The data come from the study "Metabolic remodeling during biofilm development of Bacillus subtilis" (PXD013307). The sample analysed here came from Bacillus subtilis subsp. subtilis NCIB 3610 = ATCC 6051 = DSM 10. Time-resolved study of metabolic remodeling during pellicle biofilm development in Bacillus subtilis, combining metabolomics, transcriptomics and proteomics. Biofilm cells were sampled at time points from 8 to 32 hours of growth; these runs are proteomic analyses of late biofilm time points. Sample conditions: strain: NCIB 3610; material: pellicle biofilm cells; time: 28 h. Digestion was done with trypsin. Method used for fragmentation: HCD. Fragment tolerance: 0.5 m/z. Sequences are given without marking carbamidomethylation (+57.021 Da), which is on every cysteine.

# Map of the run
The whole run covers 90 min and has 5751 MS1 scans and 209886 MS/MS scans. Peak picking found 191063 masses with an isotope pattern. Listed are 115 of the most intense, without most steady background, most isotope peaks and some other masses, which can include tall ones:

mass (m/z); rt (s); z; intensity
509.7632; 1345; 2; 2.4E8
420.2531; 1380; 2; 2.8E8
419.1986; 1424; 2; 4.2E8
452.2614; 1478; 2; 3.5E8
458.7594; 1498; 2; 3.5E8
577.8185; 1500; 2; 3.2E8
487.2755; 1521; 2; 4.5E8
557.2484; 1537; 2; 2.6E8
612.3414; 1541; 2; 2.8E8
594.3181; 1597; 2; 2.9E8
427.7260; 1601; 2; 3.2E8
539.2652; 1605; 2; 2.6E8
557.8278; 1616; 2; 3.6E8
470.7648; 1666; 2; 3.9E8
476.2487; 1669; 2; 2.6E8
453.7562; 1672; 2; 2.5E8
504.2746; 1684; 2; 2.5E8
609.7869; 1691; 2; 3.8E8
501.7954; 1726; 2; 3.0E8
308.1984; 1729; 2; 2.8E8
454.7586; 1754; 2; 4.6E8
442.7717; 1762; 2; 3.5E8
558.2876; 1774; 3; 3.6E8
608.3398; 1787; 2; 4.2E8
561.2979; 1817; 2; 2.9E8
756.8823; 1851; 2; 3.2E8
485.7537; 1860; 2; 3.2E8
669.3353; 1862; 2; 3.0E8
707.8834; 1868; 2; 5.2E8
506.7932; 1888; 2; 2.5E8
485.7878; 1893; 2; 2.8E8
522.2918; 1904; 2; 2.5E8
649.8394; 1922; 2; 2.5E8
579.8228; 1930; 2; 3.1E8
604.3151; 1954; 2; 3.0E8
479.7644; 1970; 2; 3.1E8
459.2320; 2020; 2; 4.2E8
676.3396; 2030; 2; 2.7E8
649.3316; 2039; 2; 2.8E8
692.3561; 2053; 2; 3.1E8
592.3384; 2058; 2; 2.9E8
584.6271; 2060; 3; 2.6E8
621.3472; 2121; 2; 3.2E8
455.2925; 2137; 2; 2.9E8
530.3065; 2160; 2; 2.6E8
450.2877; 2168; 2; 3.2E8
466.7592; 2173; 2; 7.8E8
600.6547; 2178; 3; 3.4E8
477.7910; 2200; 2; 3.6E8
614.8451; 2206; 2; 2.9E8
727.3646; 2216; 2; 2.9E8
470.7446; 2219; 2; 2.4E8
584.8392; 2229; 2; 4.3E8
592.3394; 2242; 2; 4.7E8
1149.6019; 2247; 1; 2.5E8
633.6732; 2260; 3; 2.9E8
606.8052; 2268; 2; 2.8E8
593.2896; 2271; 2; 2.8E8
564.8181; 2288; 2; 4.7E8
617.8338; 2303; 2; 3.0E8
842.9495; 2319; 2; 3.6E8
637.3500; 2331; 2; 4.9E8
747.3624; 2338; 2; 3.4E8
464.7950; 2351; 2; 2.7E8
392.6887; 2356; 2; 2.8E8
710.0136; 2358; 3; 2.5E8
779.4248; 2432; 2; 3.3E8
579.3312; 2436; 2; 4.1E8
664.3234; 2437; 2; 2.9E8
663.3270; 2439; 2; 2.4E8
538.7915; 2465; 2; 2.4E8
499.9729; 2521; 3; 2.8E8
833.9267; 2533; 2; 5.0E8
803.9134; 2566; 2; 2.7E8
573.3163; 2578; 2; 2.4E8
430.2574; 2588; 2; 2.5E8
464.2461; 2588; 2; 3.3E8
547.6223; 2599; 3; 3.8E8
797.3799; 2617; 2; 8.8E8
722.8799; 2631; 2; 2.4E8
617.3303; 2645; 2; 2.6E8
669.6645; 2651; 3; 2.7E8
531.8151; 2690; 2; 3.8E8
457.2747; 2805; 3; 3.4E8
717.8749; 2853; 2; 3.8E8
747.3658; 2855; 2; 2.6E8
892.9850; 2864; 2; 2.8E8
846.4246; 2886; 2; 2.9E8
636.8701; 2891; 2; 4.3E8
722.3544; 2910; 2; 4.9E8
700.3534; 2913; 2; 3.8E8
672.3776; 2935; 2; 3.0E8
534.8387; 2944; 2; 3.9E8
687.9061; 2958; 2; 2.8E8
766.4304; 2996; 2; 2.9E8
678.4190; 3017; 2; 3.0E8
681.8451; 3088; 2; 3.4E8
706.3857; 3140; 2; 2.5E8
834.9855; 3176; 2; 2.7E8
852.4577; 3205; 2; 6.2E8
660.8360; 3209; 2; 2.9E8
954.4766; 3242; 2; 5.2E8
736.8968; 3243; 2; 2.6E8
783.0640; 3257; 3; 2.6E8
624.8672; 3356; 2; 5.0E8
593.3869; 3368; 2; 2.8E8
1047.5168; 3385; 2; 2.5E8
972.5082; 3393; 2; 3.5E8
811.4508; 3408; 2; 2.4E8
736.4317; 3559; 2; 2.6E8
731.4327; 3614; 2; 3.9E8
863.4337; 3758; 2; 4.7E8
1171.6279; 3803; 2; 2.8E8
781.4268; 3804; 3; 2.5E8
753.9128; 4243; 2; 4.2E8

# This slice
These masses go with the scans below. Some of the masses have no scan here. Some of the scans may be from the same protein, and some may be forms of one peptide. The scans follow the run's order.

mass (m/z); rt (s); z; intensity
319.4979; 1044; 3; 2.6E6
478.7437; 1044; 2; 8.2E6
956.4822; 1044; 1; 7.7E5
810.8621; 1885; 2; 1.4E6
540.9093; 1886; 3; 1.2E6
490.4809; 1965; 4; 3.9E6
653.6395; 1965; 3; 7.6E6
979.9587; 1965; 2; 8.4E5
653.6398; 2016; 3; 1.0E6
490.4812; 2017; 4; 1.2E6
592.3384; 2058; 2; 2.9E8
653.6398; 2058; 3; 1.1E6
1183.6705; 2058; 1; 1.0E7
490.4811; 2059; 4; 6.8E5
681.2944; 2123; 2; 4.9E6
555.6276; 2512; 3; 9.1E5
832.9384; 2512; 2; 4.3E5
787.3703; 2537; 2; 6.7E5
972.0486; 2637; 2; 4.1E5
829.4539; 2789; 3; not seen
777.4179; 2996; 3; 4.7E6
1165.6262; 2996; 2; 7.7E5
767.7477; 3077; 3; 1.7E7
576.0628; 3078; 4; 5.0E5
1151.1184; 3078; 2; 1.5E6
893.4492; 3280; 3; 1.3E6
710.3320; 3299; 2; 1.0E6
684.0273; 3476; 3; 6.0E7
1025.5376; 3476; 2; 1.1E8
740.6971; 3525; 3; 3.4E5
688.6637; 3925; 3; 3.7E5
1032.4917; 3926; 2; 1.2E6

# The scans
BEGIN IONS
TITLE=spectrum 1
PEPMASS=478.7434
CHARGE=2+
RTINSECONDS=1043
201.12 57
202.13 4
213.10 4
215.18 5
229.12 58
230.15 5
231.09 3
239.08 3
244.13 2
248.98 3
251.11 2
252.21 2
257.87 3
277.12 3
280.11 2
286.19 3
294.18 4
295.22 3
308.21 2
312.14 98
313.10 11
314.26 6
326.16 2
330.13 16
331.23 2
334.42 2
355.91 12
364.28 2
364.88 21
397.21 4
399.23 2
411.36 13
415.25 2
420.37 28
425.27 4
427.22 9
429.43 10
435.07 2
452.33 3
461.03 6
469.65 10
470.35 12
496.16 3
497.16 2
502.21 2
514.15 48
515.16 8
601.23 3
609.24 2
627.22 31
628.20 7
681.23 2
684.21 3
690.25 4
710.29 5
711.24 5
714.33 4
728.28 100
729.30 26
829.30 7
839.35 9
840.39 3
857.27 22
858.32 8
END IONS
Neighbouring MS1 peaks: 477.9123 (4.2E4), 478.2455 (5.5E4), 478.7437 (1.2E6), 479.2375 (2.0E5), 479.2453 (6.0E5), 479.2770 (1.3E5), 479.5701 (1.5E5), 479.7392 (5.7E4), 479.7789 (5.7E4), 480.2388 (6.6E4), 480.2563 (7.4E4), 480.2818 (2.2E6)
Ions assigned: 312.14 y2, 427.22 y3, 514.15 y4, 627.22 y5, 728.28 y6, 364.88 y6^2, 857.27 y7, 429.43 y7^2, 229.12 b2, 330.13 b3, 294.18 y2-H2O, 496.16 y4-H2O, 609.24 y5-H2O, 710.29 y6-H2O, 839.35 y7-H2O, 420.37 y7-H2O^2, 425.27 b4-H2O, 201.12 a2, 415.25 a4, 502.21 a5, 469.65 precursor-H2O^2, 515.16 y4+i, 628.20 y5+i, 729.30 y6+i, 858.32 y7+i
Candidate peptides:
1) VETLSDHR [99%]
Source protein: Thiol peroxidase (tpx, P80864)

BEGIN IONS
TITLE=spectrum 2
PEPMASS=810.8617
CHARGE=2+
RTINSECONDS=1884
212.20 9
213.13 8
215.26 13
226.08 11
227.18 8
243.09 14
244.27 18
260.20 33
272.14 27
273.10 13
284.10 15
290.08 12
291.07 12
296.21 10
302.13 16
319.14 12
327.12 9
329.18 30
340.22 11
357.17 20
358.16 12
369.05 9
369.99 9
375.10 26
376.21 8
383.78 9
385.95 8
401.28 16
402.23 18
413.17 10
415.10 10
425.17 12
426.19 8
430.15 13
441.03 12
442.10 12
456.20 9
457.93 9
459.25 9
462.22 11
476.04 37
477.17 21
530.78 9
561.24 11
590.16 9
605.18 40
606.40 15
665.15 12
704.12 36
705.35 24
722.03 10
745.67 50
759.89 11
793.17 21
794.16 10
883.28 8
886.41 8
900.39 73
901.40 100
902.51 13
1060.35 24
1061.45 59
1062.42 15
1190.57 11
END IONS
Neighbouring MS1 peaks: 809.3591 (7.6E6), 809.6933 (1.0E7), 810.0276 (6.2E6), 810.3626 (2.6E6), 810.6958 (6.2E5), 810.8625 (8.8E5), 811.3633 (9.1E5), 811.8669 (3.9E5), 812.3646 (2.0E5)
Ions assigned: 290.08 y2, 476.04 y3, 605.18 y4, 704.12 y5, 402.23 y6^2, 900.39 y7, 1060.35 y8, 530.78 y8^2, 745.67 y12^2, 260.20 b2, 375.10 b3, 561.24 b5, 272.14 y2-H2O, 243.09 b2-NH3, 357.17 b3-H2O, 415.10 b4-NH3, 459.25 b8^2 or y3-NH3, 376.21 b3+i
Candidate peptides:
1) MKDGECPVVEWDR [99%]
Source protein: Immunity protein YobK (yobK, O34596)

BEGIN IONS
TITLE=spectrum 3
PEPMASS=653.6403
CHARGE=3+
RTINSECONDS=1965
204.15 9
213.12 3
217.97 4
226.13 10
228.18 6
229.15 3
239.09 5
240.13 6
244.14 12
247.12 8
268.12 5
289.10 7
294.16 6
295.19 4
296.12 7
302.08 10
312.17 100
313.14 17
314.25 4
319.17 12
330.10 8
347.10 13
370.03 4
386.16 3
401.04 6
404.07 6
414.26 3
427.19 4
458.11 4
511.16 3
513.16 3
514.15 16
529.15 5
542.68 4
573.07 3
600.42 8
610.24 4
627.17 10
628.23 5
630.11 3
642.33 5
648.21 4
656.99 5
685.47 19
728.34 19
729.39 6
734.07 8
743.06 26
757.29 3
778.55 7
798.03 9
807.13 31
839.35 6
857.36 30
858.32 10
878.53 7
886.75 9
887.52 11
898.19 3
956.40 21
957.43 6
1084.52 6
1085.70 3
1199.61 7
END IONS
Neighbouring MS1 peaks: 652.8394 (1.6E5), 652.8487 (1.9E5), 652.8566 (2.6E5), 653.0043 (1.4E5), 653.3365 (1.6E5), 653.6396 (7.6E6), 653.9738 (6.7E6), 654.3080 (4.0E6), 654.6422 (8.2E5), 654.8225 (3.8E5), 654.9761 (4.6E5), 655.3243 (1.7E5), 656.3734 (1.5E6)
Against scan 1, this peptide measures about 1002.43 Da heavier. The peaks in common include that scan's y2, y3, y4, y5, y6 and y7.
Ions assigned: 312.17 y2, 427.19 y3, 514.15 y4, 627.17 y5, 728.34 y6, 857.36 y7, 956.40 y8, 1084.52 y9, 1199.61 y10, 600.42 y10^2, 656.99 y11^2, 685.47 y12^2, 743.06 y13^2, 778.55 y14^2, 807.13 y15^2, 886.75 y16^2, 347.10 b2, 404.07 b3, 294.16 y2-H2O, 610.24 y5-NH3, 839.35 y7-H2O, 798.03 y15-H2O^2, 386.16 b3-H2O, 319.17 a2, 628.23 y5+i, 729.39 y6+i, 858.32 y7+i, 957.43 y8+i, 1085.70 y9+i
Candidate peptides:
1) WCGAN[Deamidated]GIDKVETLSDHR [90%]
Source protein: Thiol peroxidase (tpx, P80864)

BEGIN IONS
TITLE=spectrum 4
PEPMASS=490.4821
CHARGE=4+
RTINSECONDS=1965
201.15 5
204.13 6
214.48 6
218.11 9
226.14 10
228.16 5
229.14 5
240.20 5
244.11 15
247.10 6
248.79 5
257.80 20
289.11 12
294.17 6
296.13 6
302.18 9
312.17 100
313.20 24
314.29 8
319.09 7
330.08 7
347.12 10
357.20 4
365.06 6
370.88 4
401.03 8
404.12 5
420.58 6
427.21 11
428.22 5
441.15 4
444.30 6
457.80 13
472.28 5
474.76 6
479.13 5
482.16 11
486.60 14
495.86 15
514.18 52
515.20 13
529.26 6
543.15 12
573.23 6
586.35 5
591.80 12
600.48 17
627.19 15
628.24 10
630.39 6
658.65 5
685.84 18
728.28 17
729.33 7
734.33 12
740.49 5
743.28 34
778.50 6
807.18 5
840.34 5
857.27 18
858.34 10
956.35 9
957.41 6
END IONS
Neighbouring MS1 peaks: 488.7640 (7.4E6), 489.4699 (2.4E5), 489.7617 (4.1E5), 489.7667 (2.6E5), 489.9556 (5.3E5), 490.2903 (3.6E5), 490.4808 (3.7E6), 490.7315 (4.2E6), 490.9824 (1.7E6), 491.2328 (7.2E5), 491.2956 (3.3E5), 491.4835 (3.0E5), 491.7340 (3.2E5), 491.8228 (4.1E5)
The same neutral mass as scan 3, at another charge and at about the same time. Shared peaks include that scan's y4, y5, y6, y7, y8, y10^2, y12^2 and y14^2.
Ions assigned: 312.17 y2, 427.21 y3, 514.18 y4, 257.80 y4^2, 627.19 y5, 728.28 y6, 857.27 y7, 956.35 y8, 600.48 y10^2, 685.84 y12^2, 495.86 y13^3, 778.50 y14^2, 347.12 b2, 404.12 b3, 294.17 y2-H2O, 840.34 y7-NH3, 319.09 a2, 743.28 y13^2 or b7-NH3, 515.20 y4+i, 729.33 y6+i, 858.34 y7+i, 957.41 y8+i
Candidate peptides:
1) WCGAN[Deamidated]GIDKVETLSDHR [90%]
Source protein: Thiol peroxidase (tpx, P80864)

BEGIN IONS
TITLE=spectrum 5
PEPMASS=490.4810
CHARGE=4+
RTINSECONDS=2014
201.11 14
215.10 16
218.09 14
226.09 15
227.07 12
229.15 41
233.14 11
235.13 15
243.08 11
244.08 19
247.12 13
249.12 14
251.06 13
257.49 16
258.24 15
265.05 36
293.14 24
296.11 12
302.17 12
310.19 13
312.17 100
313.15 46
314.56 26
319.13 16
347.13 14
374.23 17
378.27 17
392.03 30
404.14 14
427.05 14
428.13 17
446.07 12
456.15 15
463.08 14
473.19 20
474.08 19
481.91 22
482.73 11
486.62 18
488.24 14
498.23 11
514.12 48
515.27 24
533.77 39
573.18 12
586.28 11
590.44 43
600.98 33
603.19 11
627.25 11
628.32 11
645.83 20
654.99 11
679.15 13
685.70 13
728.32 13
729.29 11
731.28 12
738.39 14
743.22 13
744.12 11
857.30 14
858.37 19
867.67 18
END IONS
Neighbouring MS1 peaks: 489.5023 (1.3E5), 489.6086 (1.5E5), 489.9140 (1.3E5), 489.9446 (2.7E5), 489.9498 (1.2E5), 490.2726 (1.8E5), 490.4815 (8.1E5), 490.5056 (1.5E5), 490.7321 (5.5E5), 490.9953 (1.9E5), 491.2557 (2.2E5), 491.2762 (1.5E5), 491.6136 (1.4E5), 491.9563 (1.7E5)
The same neutral mass as scan 3, in a different charge state. Shared peaks include that scan's b2, b3, y2, y3, y4, y5 and y6.
Ions assigned: 312.17 y2, 427.05 y3, 514.12 y4, 627.25 y5, 728.32 y6, 347.13 b2, 404.14 b3, 590.44 b5, 573.18 b5-NH3, 319.13 a2, 743.22 y13^2 or b7-NH3, 857.30 y7 or b8-H2O
Candidate peptides:
1) WCGAN[Deamidated]GIDKVETLSDHR [85%]
Source protein: Thiol peroxidase (tpx, P80864)

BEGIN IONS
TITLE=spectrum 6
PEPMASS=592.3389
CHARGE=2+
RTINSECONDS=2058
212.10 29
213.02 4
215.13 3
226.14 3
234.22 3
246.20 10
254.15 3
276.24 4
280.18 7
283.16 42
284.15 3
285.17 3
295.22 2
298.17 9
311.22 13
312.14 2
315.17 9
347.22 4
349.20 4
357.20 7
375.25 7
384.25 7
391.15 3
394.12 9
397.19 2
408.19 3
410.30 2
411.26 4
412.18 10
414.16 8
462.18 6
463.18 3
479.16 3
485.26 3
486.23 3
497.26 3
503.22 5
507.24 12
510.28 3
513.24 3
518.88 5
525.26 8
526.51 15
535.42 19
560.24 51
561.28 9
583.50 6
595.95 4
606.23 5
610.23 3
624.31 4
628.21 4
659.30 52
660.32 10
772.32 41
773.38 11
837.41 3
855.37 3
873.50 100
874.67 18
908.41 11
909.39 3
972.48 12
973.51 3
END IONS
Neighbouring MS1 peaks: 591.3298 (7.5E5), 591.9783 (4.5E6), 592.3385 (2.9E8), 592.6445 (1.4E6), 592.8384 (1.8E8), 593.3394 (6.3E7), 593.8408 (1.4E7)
Ions assigned: 246.20 y2, 375.25 y3, 503.22 y4, 560.24 y5, 659.30 y6, 772.32 y7, 873.50 y8, 972.48 y9, 535.42 y10^2, 212.10 b3, 311.22 b4, 412.18 b5, 525.26 b6, 624.31 b7, 357.20 y3-H2O, 485.26 y4-H2O, 855.37 y8-H2O, 526.51 y10-H2O^2, 394.12 b5-H2O, 507.24 b6-H2O, 606.23 b7-H2O, 283.16 a4, 384.25 a5, 497.26 a6, 561.28 y5+i, 660.32 y6+i, 773.38 y7+i, 874.67 y8+i, 973.51 y9+i
Candidate peptides:
1) GGPVTLVGQEVK [99%]
Source protein: Thiol peroxidase (tpx, P80864)

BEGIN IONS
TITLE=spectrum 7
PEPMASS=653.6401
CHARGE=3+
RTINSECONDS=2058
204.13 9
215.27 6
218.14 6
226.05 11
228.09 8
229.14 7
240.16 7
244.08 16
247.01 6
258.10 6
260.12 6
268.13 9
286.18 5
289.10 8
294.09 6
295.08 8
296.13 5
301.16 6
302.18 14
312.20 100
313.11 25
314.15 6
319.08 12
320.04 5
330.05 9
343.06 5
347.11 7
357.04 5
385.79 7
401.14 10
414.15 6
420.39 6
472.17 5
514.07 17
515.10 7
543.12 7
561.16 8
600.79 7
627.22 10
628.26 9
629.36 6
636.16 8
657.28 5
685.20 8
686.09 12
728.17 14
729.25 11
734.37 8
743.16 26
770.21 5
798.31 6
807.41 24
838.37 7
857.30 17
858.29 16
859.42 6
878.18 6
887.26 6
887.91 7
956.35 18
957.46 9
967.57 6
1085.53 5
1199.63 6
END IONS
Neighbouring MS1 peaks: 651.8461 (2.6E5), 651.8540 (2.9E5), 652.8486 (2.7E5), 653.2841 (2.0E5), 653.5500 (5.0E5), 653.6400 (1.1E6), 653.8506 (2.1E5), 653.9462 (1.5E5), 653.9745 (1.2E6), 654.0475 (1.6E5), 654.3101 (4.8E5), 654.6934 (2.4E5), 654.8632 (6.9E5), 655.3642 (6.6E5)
Same precursor as scan 3, but 2 min later. Recurring here: that scan's y2, y4, y5, y6, y7, y8, y10 and y12^2.
Ions assigned: 312.20 y2, 514.07 y4, 627.22 y5, 728.17 y6, 857.30 y7, 956.35 y8, 1199.63 y10, 685.20 y12^2, 347.11 b2, 294.09 y2-H2O, 295.08 y2-NH3, 319.08 a2, 743.16 b7-NH3 or y13^2, 515.10 y4+i, 957.46 y8+i
Candidate peptides:
1) WCGAN[Deamidated]GIDKVETLSDHR [90%]
Source protein: Thiol peroxidase (tpx, P80864)

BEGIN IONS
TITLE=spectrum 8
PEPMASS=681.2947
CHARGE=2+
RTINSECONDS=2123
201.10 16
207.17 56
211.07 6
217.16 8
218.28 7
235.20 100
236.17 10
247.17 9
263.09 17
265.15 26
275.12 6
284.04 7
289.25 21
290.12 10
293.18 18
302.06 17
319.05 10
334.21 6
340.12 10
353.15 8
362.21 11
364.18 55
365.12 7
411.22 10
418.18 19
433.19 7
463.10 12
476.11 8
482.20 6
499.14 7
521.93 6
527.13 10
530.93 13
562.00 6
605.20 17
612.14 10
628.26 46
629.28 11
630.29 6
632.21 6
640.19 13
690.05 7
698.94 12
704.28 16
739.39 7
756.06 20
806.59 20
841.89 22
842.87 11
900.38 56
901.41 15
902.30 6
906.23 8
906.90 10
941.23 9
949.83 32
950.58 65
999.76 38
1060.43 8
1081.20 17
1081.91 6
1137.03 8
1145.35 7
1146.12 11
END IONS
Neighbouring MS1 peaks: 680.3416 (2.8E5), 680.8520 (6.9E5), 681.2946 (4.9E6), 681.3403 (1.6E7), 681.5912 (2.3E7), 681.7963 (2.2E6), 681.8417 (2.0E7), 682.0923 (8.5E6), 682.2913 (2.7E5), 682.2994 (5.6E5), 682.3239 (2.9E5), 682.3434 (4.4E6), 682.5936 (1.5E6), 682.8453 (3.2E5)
Against scan 2, this peptide measures about 259.13 Da lighter. Recurring here: that scan's y3, y4, y5, y7, y8 and y8^2. Moved by the same mass: that scan's b5 to 302.06 (b3 here).
Ions assigned: 476.11 y3, 605.20 y4, 704.28 y5, 900.38 y7, 1060.43 y8, 530.93 y8^2, 302.06 b3, 284.04 b3-H2O, 640.19 b6-H2O, 739.39 b7-H2O, 901.41 y7+i
Candidate peptides:
1) DGECPVVEWDR [90%]
Source protein: Immunity protein YobK (yobK, O34596)

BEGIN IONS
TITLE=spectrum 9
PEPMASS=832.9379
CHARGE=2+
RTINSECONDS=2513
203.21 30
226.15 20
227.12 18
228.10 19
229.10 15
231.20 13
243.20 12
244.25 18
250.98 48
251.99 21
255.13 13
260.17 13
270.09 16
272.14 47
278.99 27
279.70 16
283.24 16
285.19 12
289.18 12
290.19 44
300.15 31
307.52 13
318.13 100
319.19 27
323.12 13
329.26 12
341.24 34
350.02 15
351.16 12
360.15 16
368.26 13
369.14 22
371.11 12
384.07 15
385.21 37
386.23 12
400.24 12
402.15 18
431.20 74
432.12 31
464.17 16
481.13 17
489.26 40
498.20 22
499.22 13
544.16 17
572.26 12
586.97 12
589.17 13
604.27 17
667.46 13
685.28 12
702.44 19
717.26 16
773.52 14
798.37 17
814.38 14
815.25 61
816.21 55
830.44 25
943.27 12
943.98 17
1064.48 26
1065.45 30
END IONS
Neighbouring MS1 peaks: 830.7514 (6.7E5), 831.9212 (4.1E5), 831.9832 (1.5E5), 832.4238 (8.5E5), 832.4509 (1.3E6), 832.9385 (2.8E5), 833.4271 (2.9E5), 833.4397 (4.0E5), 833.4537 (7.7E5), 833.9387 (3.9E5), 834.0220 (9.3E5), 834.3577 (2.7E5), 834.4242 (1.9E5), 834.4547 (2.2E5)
Ions assigned: 360.15 y3, 489.26 y4, 604.27 y5, 717.26 y6, 830.44 y7, 278.99 b2, 350.02 b3, 285.19 y2-H2O, 250.98 a2
Candidate peptides:
1) FMATGDVILIDEGRK [90%]
Source protein: Uncharacterized protein YodL (yodL, O30472)

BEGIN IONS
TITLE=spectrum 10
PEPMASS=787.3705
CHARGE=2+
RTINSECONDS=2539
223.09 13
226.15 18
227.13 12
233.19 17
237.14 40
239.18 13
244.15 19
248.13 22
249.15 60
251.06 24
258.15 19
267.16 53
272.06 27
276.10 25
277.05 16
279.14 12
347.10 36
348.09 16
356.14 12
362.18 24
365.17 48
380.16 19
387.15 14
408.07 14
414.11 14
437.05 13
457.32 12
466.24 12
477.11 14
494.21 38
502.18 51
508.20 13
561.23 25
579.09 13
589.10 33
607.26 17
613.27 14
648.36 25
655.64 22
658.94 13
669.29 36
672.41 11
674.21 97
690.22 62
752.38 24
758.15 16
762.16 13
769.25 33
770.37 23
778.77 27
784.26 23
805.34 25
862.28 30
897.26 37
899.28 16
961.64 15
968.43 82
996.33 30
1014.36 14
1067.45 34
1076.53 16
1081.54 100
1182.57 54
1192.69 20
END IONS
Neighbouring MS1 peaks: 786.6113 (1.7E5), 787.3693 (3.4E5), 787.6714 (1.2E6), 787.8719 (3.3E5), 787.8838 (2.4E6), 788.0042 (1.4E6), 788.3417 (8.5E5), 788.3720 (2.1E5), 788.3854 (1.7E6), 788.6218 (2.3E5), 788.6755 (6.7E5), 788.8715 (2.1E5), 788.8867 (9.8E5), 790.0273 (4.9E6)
Ions assigned: 272.06 y2, 648.36 y5, 862.28 y7, 961.64 y8, 1076.53 y9, 248.13 b2, 613.27 b5, 356.14 y3-NH3
Candidate peptides:
1) SCSYDVTIFQTPR [90%]
Source protein: Uncharacterized protein YodL (yodL, O30472)

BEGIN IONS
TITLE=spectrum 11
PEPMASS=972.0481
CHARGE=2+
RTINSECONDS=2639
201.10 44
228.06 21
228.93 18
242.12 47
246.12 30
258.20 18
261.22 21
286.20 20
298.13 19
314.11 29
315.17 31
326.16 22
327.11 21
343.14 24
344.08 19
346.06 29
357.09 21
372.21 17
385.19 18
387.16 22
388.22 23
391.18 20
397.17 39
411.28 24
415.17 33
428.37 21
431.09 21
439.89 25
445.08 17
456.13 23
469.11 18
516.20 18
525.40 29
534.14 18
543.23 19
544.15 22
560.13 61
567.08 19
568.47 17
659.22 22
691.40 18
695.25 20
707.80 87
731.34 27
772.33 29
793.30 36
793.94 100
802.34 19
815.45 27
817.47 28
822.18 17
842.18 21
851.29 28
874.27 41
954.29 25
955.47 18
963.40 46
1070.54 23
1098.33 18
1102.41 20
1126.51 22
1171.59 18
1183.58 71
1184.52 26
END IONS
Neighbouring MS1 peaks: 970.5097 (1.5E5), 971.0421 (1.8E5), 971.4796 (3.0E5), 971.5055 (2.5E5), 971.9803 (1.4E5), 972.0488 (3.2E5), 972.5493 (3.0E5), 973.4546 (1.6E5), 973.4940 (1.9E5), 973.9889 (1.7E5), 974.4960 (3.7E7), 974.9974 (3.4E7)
Compared with scan 6, the neutral mass is about 759.42 Da heavier. Recurring here: that scan's y2, y5, y6 and y7. Moved by the same mass: that scan's b4 to 1070.54 (b10 here), b5 to 1171.59 (b11 here).
Ions assigned: 246.12 y2, 560.13 y5, 659.22 y6, 772.33 y7, 1126.51 y11, 1183.58 y12, 691.40 y13^2, 815.45 y15^2, 201.10 b2, 314.11 b3, 415.17 b4, 817.47 b7, 874.27 b8, 1070.54 b10, 1171.59 b11, 228.06 y2-H2O, 357.09 y3-H2O, 543.23 y5-NH3, 397.17 b4-H2O, 544.15 b5-H2O, 286.20 a3, 387.16 a4, 534.14 a5, 963.40 precursor-H2O^2, 1184.52 y12+i
Candidate peptides:
1) AEITFK[Butyryl]GGPVTLVGQEVK [90%]
Source protein: Thiol peroxidase (tpx, P80864)

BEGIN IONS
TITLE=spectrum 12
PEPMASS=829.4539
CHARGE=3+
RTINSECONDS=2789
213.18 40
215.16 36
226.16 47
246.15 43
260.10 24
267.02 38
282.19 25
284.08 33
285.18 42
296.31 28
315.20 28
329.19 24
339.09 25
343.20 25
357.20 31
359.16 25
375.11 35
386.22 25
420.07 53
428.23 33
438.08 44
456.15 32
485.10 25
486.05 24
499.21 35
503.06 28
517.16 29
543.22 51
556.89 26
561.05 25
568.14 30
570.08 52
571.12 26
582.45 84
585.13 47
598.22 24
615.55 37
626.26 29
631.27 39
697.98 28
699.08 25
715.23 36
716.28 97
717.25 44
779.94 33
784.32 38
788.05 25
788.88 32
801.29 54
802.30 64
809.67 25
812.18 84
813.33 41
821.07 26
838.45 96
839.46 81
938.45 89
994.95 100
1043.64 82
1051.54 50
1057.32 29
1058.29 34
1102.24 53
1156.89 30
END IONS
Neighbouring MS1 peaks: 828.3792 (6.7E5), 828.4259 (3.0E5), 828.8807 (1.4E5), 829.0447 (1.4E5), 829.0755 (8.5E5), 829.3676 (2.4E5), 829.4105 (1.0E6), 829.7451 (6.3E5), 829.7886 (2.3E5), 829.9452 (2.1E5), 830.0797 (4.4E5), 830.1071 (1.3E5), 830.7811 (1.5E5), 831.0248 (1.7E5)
Ions assigned: 631.27 y5, 938.45 y17^2, 994.95 y18^2, 1051.54 y19^2, 285.18 b3, 386.22 b4, 499.21 b5, 1156.89 b22^2
Candidate peptides:
1) GKVTIISVIPSIDTGVCDAQTRR [90%]
Source protein: Thiol peroxidase (tpx, P80864)

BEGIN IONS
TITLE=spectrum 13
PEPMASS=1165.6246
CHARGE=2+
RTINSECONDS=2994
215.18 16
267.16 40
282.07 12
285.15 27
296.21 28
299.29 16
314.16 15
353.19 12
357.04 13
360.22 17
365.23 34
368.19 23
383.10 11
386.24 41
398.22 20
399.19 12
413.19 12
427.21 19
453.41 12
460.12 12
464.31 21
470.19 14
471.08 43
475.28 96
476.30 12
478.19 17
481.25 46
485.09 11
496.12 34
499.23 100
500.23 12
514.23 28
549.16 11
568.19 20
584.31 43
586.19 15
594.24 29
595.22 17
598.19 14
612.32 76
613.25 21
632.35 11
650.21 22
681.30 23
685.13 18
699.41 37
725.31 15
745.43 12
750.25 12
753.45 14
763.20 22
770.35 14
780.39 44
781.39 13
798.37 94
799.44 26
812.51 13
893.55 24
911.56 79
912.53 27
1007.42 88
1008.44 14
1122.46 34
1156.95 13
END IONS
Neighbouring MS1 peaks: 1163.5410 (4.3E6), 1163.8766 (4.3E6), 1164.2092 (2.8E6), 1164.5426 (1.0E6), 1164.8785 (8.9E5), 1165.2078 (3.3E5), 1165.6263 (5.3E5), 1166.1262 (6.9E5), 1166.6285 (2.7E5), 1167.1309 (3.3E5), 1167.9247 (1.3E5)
Relative to scan 12, the neutral mass is about 156.11 Da lighter. The peaks in common include that scan's b3, b4 and b5. Moved by the same mass: scan 12's y5 to 475.28 (y4 here).
Ions assigned: 475.28 y4, 750.25 y6, 1007.42 y9, 1122.46 y10, 285.15 b3, 386.24 b4, 499.23 b5, 612.32 b6, 699.41 b7, 798.37 b8, 911.56 b9, 267.16 b3-H2O, 368.19 b4-H2O, 481.25 b5-H2O, 681.30 b7-H2O, 780.39 b8-H2O, 893.55 b9-H2O, 476.30 y4+i, 500.23 b5+i, 613.25 b6+i, 799.44 b8+i, 912.53 b9+i, 1008.44 y9+i
Candidate peptides:
1) GKVTIISVIPSIDTGVCDAQTR [99%]
Source protein: Thiol peroxidase (tpx, P80864)

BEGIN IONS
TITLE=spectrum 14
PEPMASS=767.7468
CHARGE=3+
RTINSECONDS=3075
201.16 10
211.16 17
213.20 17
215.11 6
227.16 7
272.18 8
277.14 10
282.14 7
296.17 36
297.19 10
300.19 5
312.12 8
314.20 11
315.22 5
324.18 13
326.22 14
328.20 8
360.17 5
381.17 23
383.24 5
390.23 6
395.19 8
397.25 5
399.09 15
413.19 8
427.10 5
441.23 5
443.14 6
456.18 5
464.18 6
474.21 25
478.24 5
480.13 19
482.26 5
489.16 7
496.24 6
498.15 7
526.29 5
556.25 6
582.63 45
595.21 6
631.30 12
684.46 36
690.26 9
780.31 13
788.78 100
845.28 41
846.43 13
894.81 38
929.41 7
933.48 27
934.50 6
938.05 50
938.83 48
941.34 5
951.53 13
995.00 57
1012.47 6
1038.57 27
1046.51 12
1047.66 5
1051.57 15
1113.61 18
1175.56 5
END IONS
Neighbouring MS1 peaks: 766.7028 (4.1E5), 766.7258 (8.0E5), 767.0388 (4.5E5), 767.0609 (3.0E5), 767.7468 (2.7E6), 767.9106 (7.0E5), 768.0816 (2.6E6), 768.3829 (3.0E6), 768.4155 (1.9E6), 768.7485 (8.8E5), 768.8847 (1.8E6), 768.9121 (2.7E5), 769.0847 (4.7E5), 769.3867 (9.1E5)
Against scan 12, the neutral mass is about 185.12 Da lighter. Shared peaks include scan 12's y5, y17^2 and y18^2. Shifted by that mass: that scan's b4 to 201.16 (b2 here), b5 to 314.20 (b3 here).
Ions assigned: 631.30 y5, 582.63 y10^2, 788.78 y14^2, 845.28 y15^2, 894.81 y16^2, 938.05 y17^2, 995.00 y18^2, 201.16 b2, 314.20 b3, 296.17 b3-H2O, 496.24 b5-H2O
Candidate peptides:
1) VTIISVIPSIDTGVCDAQTRR [90%]
Source protein: Thiol peroxidase (tpx, P80864)

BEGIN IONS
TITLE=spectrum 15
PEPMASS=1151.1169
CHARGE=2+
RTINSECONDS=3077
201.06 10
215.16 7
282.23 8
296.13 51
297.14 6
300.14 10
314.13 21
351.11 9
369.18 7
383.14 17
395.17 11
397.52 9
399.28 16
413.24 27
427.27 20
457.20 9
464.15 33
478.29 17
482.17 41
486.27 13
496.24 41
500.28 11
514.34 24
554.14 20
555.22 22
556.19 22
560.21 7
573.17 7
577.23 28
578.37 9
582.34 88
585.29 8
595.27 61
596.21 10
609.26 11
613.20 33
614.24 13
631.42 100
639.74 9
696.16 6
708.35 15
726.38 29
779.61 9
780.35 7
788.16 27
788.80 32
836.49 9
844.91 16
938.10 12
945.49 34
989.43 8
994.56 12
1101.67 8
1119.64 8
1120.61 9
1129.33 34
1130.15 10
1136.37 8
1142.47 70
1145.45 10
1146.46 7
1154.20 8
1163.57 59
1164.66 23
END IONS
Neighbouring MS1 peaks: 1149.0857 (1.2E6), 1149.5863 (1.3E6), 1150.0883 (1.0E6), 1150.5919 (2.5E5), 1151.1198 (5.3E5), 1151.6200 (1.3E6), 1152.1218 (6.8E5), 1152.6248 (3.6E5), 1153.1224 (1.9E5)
The same neutral mass as scan 14, at another charge and at about the same time. Shared peaks include scan 14's b2, b3, y5, y10^2, y14^2, y15^2, y17^2 and y18^2.
Ions assigned: 560.21 y4, 631.42 y5, 1163.57 y10, 582.34 y10^2, 639.74 y11^2, 788.80 y14^2, 844.91 y15^2, 938.10 y17^2, 994.56 y18^2, 1101.67 y20^2, 201.06 b2, 314.13 b3, 427.27 b4, 514.34 b5, 613.20 b6, 726.38 b7, 1145.45 y10-H2O, 573.17 y10-H2O^2, 296.13 b3-H2O, 496.24 b5-H2O, 595.27 b6-H2O, 708.35 b7-H2O, 1120.61 b11-H2O, 399.28 a4, 486.27 a5, 585.29 a6, 1142.47 precursor-H2O^2, 596.21 b6-H2O+i, 614.24 b6+i, 1164.66 y10+i
Candidate peptides:
1) VTIISVIPSIDTGVCDAQTRR [99%]
Source protein: Thiol peroxidase (tpx, P80864)

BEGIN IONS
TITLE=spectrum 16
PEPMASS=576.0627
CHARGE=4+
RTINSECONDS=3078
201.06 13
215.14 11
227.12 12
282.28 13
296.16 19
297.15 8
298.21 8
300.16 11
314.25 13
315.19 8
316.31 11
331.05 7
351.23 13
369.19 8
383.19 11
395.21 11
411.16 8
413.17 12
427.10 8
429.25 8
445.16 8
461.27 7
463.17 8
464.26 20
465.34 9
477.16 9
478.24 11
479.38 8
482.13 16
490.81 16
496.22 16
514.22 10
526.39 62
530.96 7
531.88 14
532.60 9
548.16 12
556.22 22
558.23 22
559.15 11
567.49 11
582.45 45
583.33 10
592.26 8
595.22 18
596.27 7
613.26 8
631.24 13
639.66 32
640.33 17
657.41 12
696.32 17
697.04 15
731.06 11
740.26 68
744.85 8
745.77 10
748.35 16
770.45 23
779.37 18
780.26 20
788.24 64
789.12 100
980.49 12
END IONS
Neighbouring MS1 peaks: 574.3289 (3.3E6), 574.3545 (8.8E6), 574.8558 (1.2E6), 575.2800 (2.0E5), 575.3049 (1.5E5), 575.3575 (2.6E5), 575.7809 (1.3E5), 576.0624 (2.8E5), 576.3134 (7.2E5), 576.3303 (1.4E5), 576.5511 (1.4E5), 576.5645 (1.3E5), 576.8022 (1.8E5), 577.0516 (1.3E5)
The same neutral mass as scan 15, in a different charge state and at about the same time. Shared peaks include scan 15's b2, b3, b5, y5, y10^2 and y11^2.
Ions assigned: 331.05 y2, 631.24 y5, 316.31 y5^2, 531.88 y9^2, 582.45 y10^2, 639.66 y11^2, 696.32 y12^2, 740.26 y13^2, 788.24 y14^2, 526.39 y14^3, 201.06 b2, 314.25 b3, 514.22 b5, 296.16 b3-H2O, 496.22 b5-H2O, 613.26 b6 or y5-H2O
Candidate peptides:
1) VTIISVIPSIDTGVCDAQTRR [99%]
Source protein: Thiol peroxidase (tpx, P80864)

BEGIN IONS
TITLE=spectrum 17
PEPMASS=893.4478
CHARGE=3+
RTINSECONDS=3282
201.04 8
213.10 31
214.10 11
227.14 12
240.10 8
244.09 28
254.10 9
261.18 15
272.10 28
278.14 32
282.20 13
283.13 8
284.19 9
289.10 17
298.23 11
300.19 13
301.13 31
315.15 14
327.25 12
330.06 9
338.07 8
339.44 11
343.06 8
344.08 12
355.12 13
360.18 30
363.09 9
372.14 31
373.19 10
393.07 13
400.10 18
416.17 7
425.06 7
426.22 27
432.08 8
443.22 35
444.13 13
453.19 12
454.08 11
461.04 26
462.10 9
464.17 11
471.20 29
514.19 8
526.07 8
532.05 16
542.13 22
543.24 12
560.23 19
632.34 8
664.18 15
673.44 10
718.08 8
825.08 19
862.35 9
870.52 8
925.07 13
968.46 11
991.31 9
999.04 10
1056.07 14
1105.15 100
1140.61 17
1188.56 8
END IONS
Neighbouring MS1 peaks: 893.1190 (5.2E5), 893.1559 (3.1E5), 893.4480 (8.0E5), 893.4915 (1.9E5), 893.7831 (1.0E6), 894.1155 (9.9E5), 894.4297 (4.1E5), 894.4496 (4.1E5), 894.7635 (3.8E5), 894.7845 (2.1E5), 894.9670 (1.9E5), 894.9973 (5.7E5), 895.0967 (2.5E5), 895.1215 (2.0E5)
Ions assigned: 278.14 y2, 393.07 y3, 464.17 y4, 289.10 y5^2, 664.18 y6, 862.35 y7, 432.08 y7^2, 718.08 y12^2, 825.08 y14^2, 925.07 y16^2, 1056.07 y18^2, 272.10 b3, 400.10 b4, 471.20 b5, 560.23 y5-NH3, 254.10 b3-H2O, 453.19 b5-H2O, 244.09 a3, 372.14 a4, 443.22 a5
Candidate peptides:
1) VGDQAPDFTVLTNSLEEK[Butyryl]SLADMK [80%]
Source protein: Thiol peroxidase (tpx, P80864), if the peptide is right

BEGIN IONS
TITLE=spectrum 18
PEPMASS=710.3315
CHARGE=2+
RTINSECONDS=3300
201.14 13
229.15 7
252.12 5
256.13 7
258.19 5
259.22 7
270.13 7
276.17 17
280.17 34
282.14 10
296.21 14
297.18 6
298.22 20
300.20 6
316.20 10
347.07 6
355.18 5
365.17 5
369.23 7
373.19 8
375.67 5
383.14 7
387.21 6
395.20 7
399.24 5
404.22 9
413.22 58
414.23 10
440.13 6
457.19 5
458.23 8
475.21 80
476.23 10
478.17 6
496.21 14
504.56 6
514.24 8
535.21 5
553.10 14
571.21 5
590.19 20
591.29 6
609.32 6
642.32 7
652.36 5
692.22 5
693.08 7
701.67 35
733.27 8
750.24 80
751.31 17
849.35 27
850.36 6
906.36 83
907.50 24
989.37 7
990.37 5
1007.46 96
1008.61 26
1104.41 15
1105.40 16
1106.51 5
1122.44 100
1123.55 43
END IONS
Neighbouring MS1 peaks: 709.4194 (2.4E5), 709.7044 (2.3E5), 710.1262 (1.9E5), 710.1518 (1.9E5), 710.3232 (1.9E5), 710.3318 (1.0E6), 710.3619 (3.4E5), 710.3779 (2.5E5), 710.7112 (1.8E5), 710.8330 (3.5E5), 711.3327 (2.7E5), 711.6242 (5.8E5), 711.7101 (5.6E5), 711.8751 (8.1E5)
Compared with scan 13, this peptide measures about 910.59 Da lighter. The peaks in common include scan 13's y4, y6, y9 and y10.
Ions assigned: 276.17 y2, 404.22 y3, 475.21 y4, 590.19 y5, 750.24 y6, 375.67 y6^2, 849.35 y7, 906.36 y8, 1007.46 y9, 1122.44 y10, 298.22 b3, 413.22 b4, 514.24 b5, 571.21 b6, 258.19 y2-H2O, 387.21 y3-NH3, 457.19 y4-H2O, 458.23 y4-NH3, 733.27 y6-NH3, 989.37 y9-H2O, 1104.41 y10-H2O, 1105.40 y10-NH3, 280.17 b3-H2O, 395.20 b4-H2O, 496.21 b5-H2O, 652.36 b7-H2O, 270.13 a3, 642.32 a7, 701.67 precursor-H2O^2, 414.23 b4+i, 476.23 y4+i, 591.29 y5+i, 751.31 y6+i, 850.36 y7+i, 907.50 y8+i, 1008.61 y9+i, 1106.51 y10-NH3+i, 1123.55 y10+i
Candidate peptides:
1) PSIDTGVCDAQTR [99%]
Source protein: Thiol peroxidase (tpx, P80864)

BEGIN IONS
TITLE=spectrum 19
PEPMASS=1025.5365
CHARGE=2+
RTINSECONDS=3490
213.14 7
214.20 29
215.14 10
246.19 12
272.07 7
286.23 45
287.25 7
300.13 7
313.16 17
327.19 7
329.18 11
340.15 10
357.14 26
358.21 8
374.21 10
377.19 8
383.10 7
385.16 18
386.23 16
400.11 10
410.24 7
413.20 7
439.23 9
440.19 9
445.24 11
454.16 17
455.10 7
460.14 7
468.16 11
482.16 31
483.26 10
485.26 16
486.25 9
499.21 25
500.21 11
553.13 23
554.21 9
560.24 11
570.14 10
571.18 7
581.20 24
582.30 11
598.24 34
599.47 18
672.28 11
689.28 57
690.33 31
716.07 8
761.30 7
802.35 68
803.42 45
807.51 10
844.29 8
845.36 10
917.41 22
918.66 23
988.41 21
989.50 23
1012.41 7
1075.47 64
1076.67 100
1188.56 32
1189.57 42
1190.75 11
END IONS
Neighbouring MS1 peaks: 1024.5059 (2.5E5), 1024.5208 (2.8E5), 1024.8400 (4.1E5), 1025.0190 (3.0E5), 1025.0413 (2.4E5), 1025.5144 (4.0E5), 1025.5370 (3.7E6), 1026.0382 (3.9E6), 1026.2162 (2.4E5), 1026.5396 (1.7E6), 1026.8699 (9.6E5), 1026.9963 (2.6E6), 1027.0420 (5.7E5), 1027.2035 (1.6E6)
Ions assigned: 246.19 y2, 374.21 y3, 445.24 y4, 689.28 y6, 802.35 y7, 917.41 y8, 988.41 y9, 1075.47 y10, 1188.56 y11, 286.23 b3, 385.16 b4, 499.21 b5, 598.24 b6, 761.30 b7, 672.28 y6-NH3, 482.16 b5-NH3, 581.20 b6-NH3, 844.29 b8-H2O, 845.36 b8-NH3, 357.14 a4 or y3-NH3, 483.26 b5-NH3+i, 500.21 b5+i, 582.30 b6-NH3+i, 690.33 y6+i, 803.42 y7+i
Candidate peptides:
1) LGDVNVYTISADLPFAQAR [99%]
Source protein: Thiol peroxidase (tpx, P80864)

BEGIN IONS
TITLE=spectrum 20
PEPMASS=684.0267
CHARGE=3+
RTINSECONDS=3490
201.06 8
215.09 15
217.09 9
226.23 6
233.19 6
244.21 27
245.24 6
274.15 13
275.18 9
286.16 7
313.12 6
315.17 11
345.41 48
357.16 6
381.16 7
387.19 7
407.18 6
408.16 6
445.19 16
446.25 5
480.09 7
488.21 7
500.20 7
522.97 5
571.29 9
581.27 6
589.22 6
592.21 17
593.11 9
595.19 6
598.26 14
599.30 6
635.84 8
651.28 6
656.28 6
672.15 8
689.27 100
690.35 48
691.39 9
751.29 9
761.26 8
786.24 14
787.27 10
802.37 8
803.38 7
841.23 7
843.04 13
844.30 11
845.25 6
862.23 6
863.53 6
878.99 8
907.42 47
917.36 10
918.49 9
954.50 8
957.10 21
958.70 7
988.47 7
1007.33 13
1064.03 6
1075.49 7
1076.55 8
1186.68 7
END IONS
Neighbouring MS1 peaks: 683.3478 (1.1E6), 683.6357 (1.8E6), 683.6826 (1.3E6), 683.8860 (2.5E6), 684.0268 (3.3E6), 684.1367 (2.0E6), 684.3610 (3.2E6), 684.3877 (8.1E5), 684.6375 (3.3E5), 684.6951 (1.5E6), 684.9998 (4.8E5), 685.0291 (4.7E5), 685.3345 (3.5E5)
Same neutral mass as scan 19, at another charge and at about the same time. The peaks in common include that scan's b6, b7, y4, y6, y7, y8, y9 and y10.
Ions assigned: 445.19 y4, 592.21 y5, 689.27 y6, 345.41 y6^2, 802.37 y7, 917.36 y8, 988.47 y9, 1075.49 y10, 286.16 b3, 598.26 b6, 761.26 b7, 862.23 b8, 488.21 b9^2, 581.27 b6-NH3, 844.30 b8-H2O, 446.25 y4+i, 593.11 y5+i, 599.30 b6+i, 690.35 y6+i
Candidate peptides:
1) LGDVNVYTISADLPFAQAR [99%]
Source protein: Thiol peroxidase (tpx, P80864)

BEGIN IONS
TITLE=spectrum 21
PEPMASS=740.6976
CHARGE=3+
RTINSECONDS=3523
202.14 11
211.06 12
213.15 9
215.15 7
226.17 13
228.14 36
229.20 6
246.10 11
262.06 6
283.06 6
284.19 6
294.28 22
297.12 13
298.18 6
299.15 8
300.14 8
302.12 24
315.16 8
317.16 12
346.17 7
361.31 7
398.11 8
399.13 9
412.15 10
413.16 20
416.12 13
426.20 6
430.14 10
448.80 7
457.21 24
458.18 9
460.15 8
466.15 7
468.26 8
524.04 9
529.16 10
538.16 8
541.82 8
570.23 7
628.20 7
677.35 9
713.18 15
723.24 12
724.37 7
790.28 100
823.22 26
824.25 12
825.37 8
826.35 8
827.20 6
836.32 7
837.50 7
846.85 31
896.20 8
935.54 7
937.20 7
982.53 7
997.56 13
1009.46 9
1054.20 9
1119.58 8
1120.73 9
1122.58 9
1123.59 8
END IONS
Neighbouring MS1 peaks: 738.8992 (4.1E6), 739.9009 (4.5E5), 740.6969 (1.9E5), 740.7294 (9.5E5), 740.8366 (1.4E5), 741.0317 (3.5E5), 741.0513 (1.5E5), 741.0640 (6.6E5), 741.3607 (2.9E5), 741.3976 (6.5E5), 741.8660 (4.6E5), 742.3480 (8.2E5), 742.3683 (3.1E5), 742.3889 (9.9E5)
Ions assigned: 246.10 y2, 361.31 y3, 524.04 y4, 823.22 y7, 412.15 y7^2, 228.14 b2, 836.32 b7, 935.54 b8, 468.26 b8^2, 541.82 b9^2, 211.06 b2-NH3, 824.25 y7+i
Candidate peptides:
1) RAFSLFNVFDTVPSDYDAR [90%]
Source protein: Uncharacterized protein YodL (yodL, O30472)

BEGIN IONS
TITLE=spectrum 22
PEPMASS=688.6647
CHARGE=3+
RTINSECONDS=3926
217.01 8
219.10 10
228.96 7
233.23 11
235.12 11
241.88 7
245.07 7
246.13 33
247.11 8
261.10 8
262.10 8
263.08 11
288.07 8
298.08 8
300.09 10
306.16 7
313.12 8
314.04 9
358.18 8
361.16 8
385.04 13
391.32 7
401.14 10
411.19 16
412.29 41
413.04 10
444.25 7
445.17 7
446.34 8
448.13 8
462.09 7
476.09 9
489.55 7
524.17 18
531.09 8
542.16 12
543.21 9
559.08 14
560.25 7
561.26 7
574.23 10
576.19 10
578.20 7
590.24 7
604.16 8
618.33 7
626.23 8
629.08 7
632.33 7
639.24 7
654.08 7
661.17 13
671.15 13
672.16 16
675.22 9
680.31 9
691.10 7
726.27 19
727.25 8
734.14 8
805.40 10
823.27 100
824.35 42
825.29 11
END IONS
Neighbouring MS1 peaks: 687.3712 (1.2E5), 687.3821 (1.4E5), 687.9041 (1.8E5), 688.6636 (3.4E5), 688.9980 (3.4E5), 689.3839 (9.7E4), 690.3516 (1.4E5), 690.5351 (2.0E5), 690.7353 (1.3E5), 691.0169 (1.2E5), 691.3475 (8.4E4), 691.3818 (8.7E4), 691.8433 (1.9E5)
Relative to scan 21, this peptide measures about 156.10 Da lighter. Recurring here: scan 21's y2, y3, y4 and y7^2. Moved by the same mass: that scan's b7 to 680.31 (b6 here).
Ions assigned: 246.13 y2, 361.16 y3, 524.17 y4, 639.24 y5, 726.27 y6, 412.29 y7^2, 219.10 b2, 306.16 b3, 680.31 b6, 288.07 b3-H2O, 823.27 y7 or y14^2, 727.25 y6+i
Candidate peptides:
1) AFSLFNVFDTVPSDYDAR [99%]
Source protein: Uncharacterized protein YodL (yodL, O30472)

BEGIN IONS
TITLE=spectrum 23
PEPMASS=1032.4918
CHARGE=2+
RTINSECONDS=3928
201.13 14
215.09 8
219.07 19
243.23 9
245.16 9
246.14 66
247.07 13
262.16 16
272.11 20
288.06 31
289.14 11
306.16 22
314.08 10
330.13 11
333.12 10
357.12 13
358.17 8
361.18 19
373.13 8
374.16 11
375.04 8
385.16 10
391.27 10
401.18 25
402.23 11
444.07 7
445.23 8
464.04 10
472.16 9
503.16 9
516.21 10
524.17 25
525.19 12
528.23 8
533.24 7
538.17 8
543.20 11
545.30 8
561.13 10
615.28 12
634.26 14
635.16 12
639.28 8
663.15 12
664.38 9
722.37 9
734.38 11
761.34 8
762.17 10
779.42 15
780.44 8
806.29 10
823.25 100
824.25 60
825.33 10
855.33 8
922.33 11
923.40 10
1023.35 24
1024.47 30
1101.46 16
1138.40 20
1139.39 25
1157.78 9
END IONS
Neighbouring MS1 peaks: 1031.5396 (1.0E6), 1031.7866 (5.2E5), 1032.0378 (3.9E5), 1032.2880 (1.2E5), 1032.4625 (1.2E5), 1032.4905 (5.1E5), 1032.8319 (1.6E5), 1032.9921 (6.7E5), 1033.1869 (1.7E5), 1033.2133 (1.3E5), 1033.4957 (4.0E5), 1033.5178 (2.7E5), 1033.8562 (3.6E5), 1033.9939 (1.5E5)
The same neutral mass as scan 22, in a different charge state and at about the same time. Shared peaks include scan 22's b2, b3, y2, y3, y4 and y5.
Ions assigned: 246.14 y2, 361.18 y3, 524.17 y4, 639.28 y5, 823.25 y7, 922.33 y8, 1138.40 y10, 219.07 b2, 306.16 b3, 779.42 b7, 806.29 y7-NH3, 201.13 b2-H2O, 288.06 b3-H2O, 401.18 b4-H2O, 761.34 b7-H2O, 391.27 a4, 538.17 a5, 780.44 b7+i, 824.25 y7+i
Candidate peptides:
1) AFSLFNVFDTVPSDYDAR [99%]
Source protein: Uncharacterized protein YodL (yodL, O30472)

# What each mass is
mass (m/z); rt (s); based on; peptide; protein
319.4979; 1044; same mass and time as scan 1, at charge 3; VETLSDHR; tpx
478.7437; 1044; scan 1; VETLSDHR; tpx
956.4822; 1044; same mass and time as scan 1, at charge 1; VETLSDHR; tpx
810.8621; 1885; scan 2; MKDGECPVVEWDR; yobK
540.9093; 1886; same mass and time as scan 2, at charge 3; MKDGECPVVEWDR; yobK
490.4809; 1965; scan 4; WCGAN[Deamidated]GIDKVETLSDHR; tpx
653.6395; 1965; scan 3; WCGAN[Deamidated]GIDKVETLSDHR; tpx
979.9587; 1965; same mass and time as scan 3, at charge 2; WCGAN[Deamidated]GIDKVETLSDHR; tpx
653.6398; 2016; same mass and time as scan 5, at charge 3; WCGAN[Deamidated]GIDKVETLSDHR; tpx
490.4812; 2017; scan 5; WCGAN[Deamidated]GIDKVETLSDHR; tpx
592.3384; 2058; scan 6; GGPVTLVGQEVK; tpx
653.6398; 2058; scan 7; WCGAN[Deamidated]GIDKVETLSDHR; tpx
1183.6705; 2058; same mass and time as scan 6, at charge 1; GGPVTLVGQEVK; tpx
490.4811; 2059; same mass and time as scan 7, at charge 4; WCGAN[Deamidated]GIDKVETLSDHR; tpx
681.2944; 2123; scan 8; DGECPVVEWDR; yobK
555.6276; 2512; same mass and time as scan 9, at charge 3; FMATGDVILIDEGRK; yodL
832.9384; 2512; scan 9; FMATGDVILIDEGRK; yodL
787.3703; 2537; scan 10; SCSYDVTIFQTPR; yodL
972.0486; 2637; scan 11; AEITFK[Butyryl]GGPVTLVGQEVK; tpx
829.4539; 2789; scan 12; GKVTIISVIPSIDTGVCDAQTRR; tpx
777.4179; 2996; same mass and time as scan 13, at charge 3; GKVTIISVIPSIDTGVCDAQTR; tpx
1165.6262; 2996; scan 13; GKVTIISVIPSIDTGVCDAQTR; tpx
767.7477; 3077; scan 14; VTIISVIPSIDTGVCDAQTRR; tpx
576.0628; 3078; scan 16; VTIISVIPSIDTGVCDAQTRR; tpx
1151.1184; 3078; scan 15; VTIISVIPSIDTGVCDAQTRR; tpx
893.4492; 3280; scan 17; VGDQAPDFTVLTNSLEEK[Butyryl]SLADMK (uncertain); tpx, if the peptide is right
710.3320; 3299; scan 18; PSIDTGVCDAQTR; tpx
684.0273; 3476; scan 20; LGDVNVYTISADLPFAQAR; tpx
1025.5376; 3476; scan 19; LGDVNVYTISADLPFAQAR; tpx
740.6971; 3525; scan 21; RAFSLFNVFDTVPSDYDAR; yodL
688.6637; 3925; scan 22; AFSLFNVFDTVPSDYDAR; yodL
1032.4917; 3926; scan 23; AFSLFNVFDTVPSDYDAR; yodL

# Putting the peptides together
- Scans 1, 3, 4, 5, 6, 7, 11, 12, 13, 14, 15, 16, 18, 19 and 20: 9 peptides of Thiol peroxidase (tpx, P80864). These scans cover residues 2-19, 44-66 and 74-109 of its 167 residues. Scan 17 may belong here too.
- Scans 2 and 8: 2 peptides of Immunity protein YobK (yobK, O34596). These scans cover residues 105-117 of its 152 residues.
- Scans 9, 10, 21, 22 and 23: 4 peptides of Uncharacterized protein YodL (yodL, O30472). These scans cover residues 10-22 and 48-81 of its 104 residues.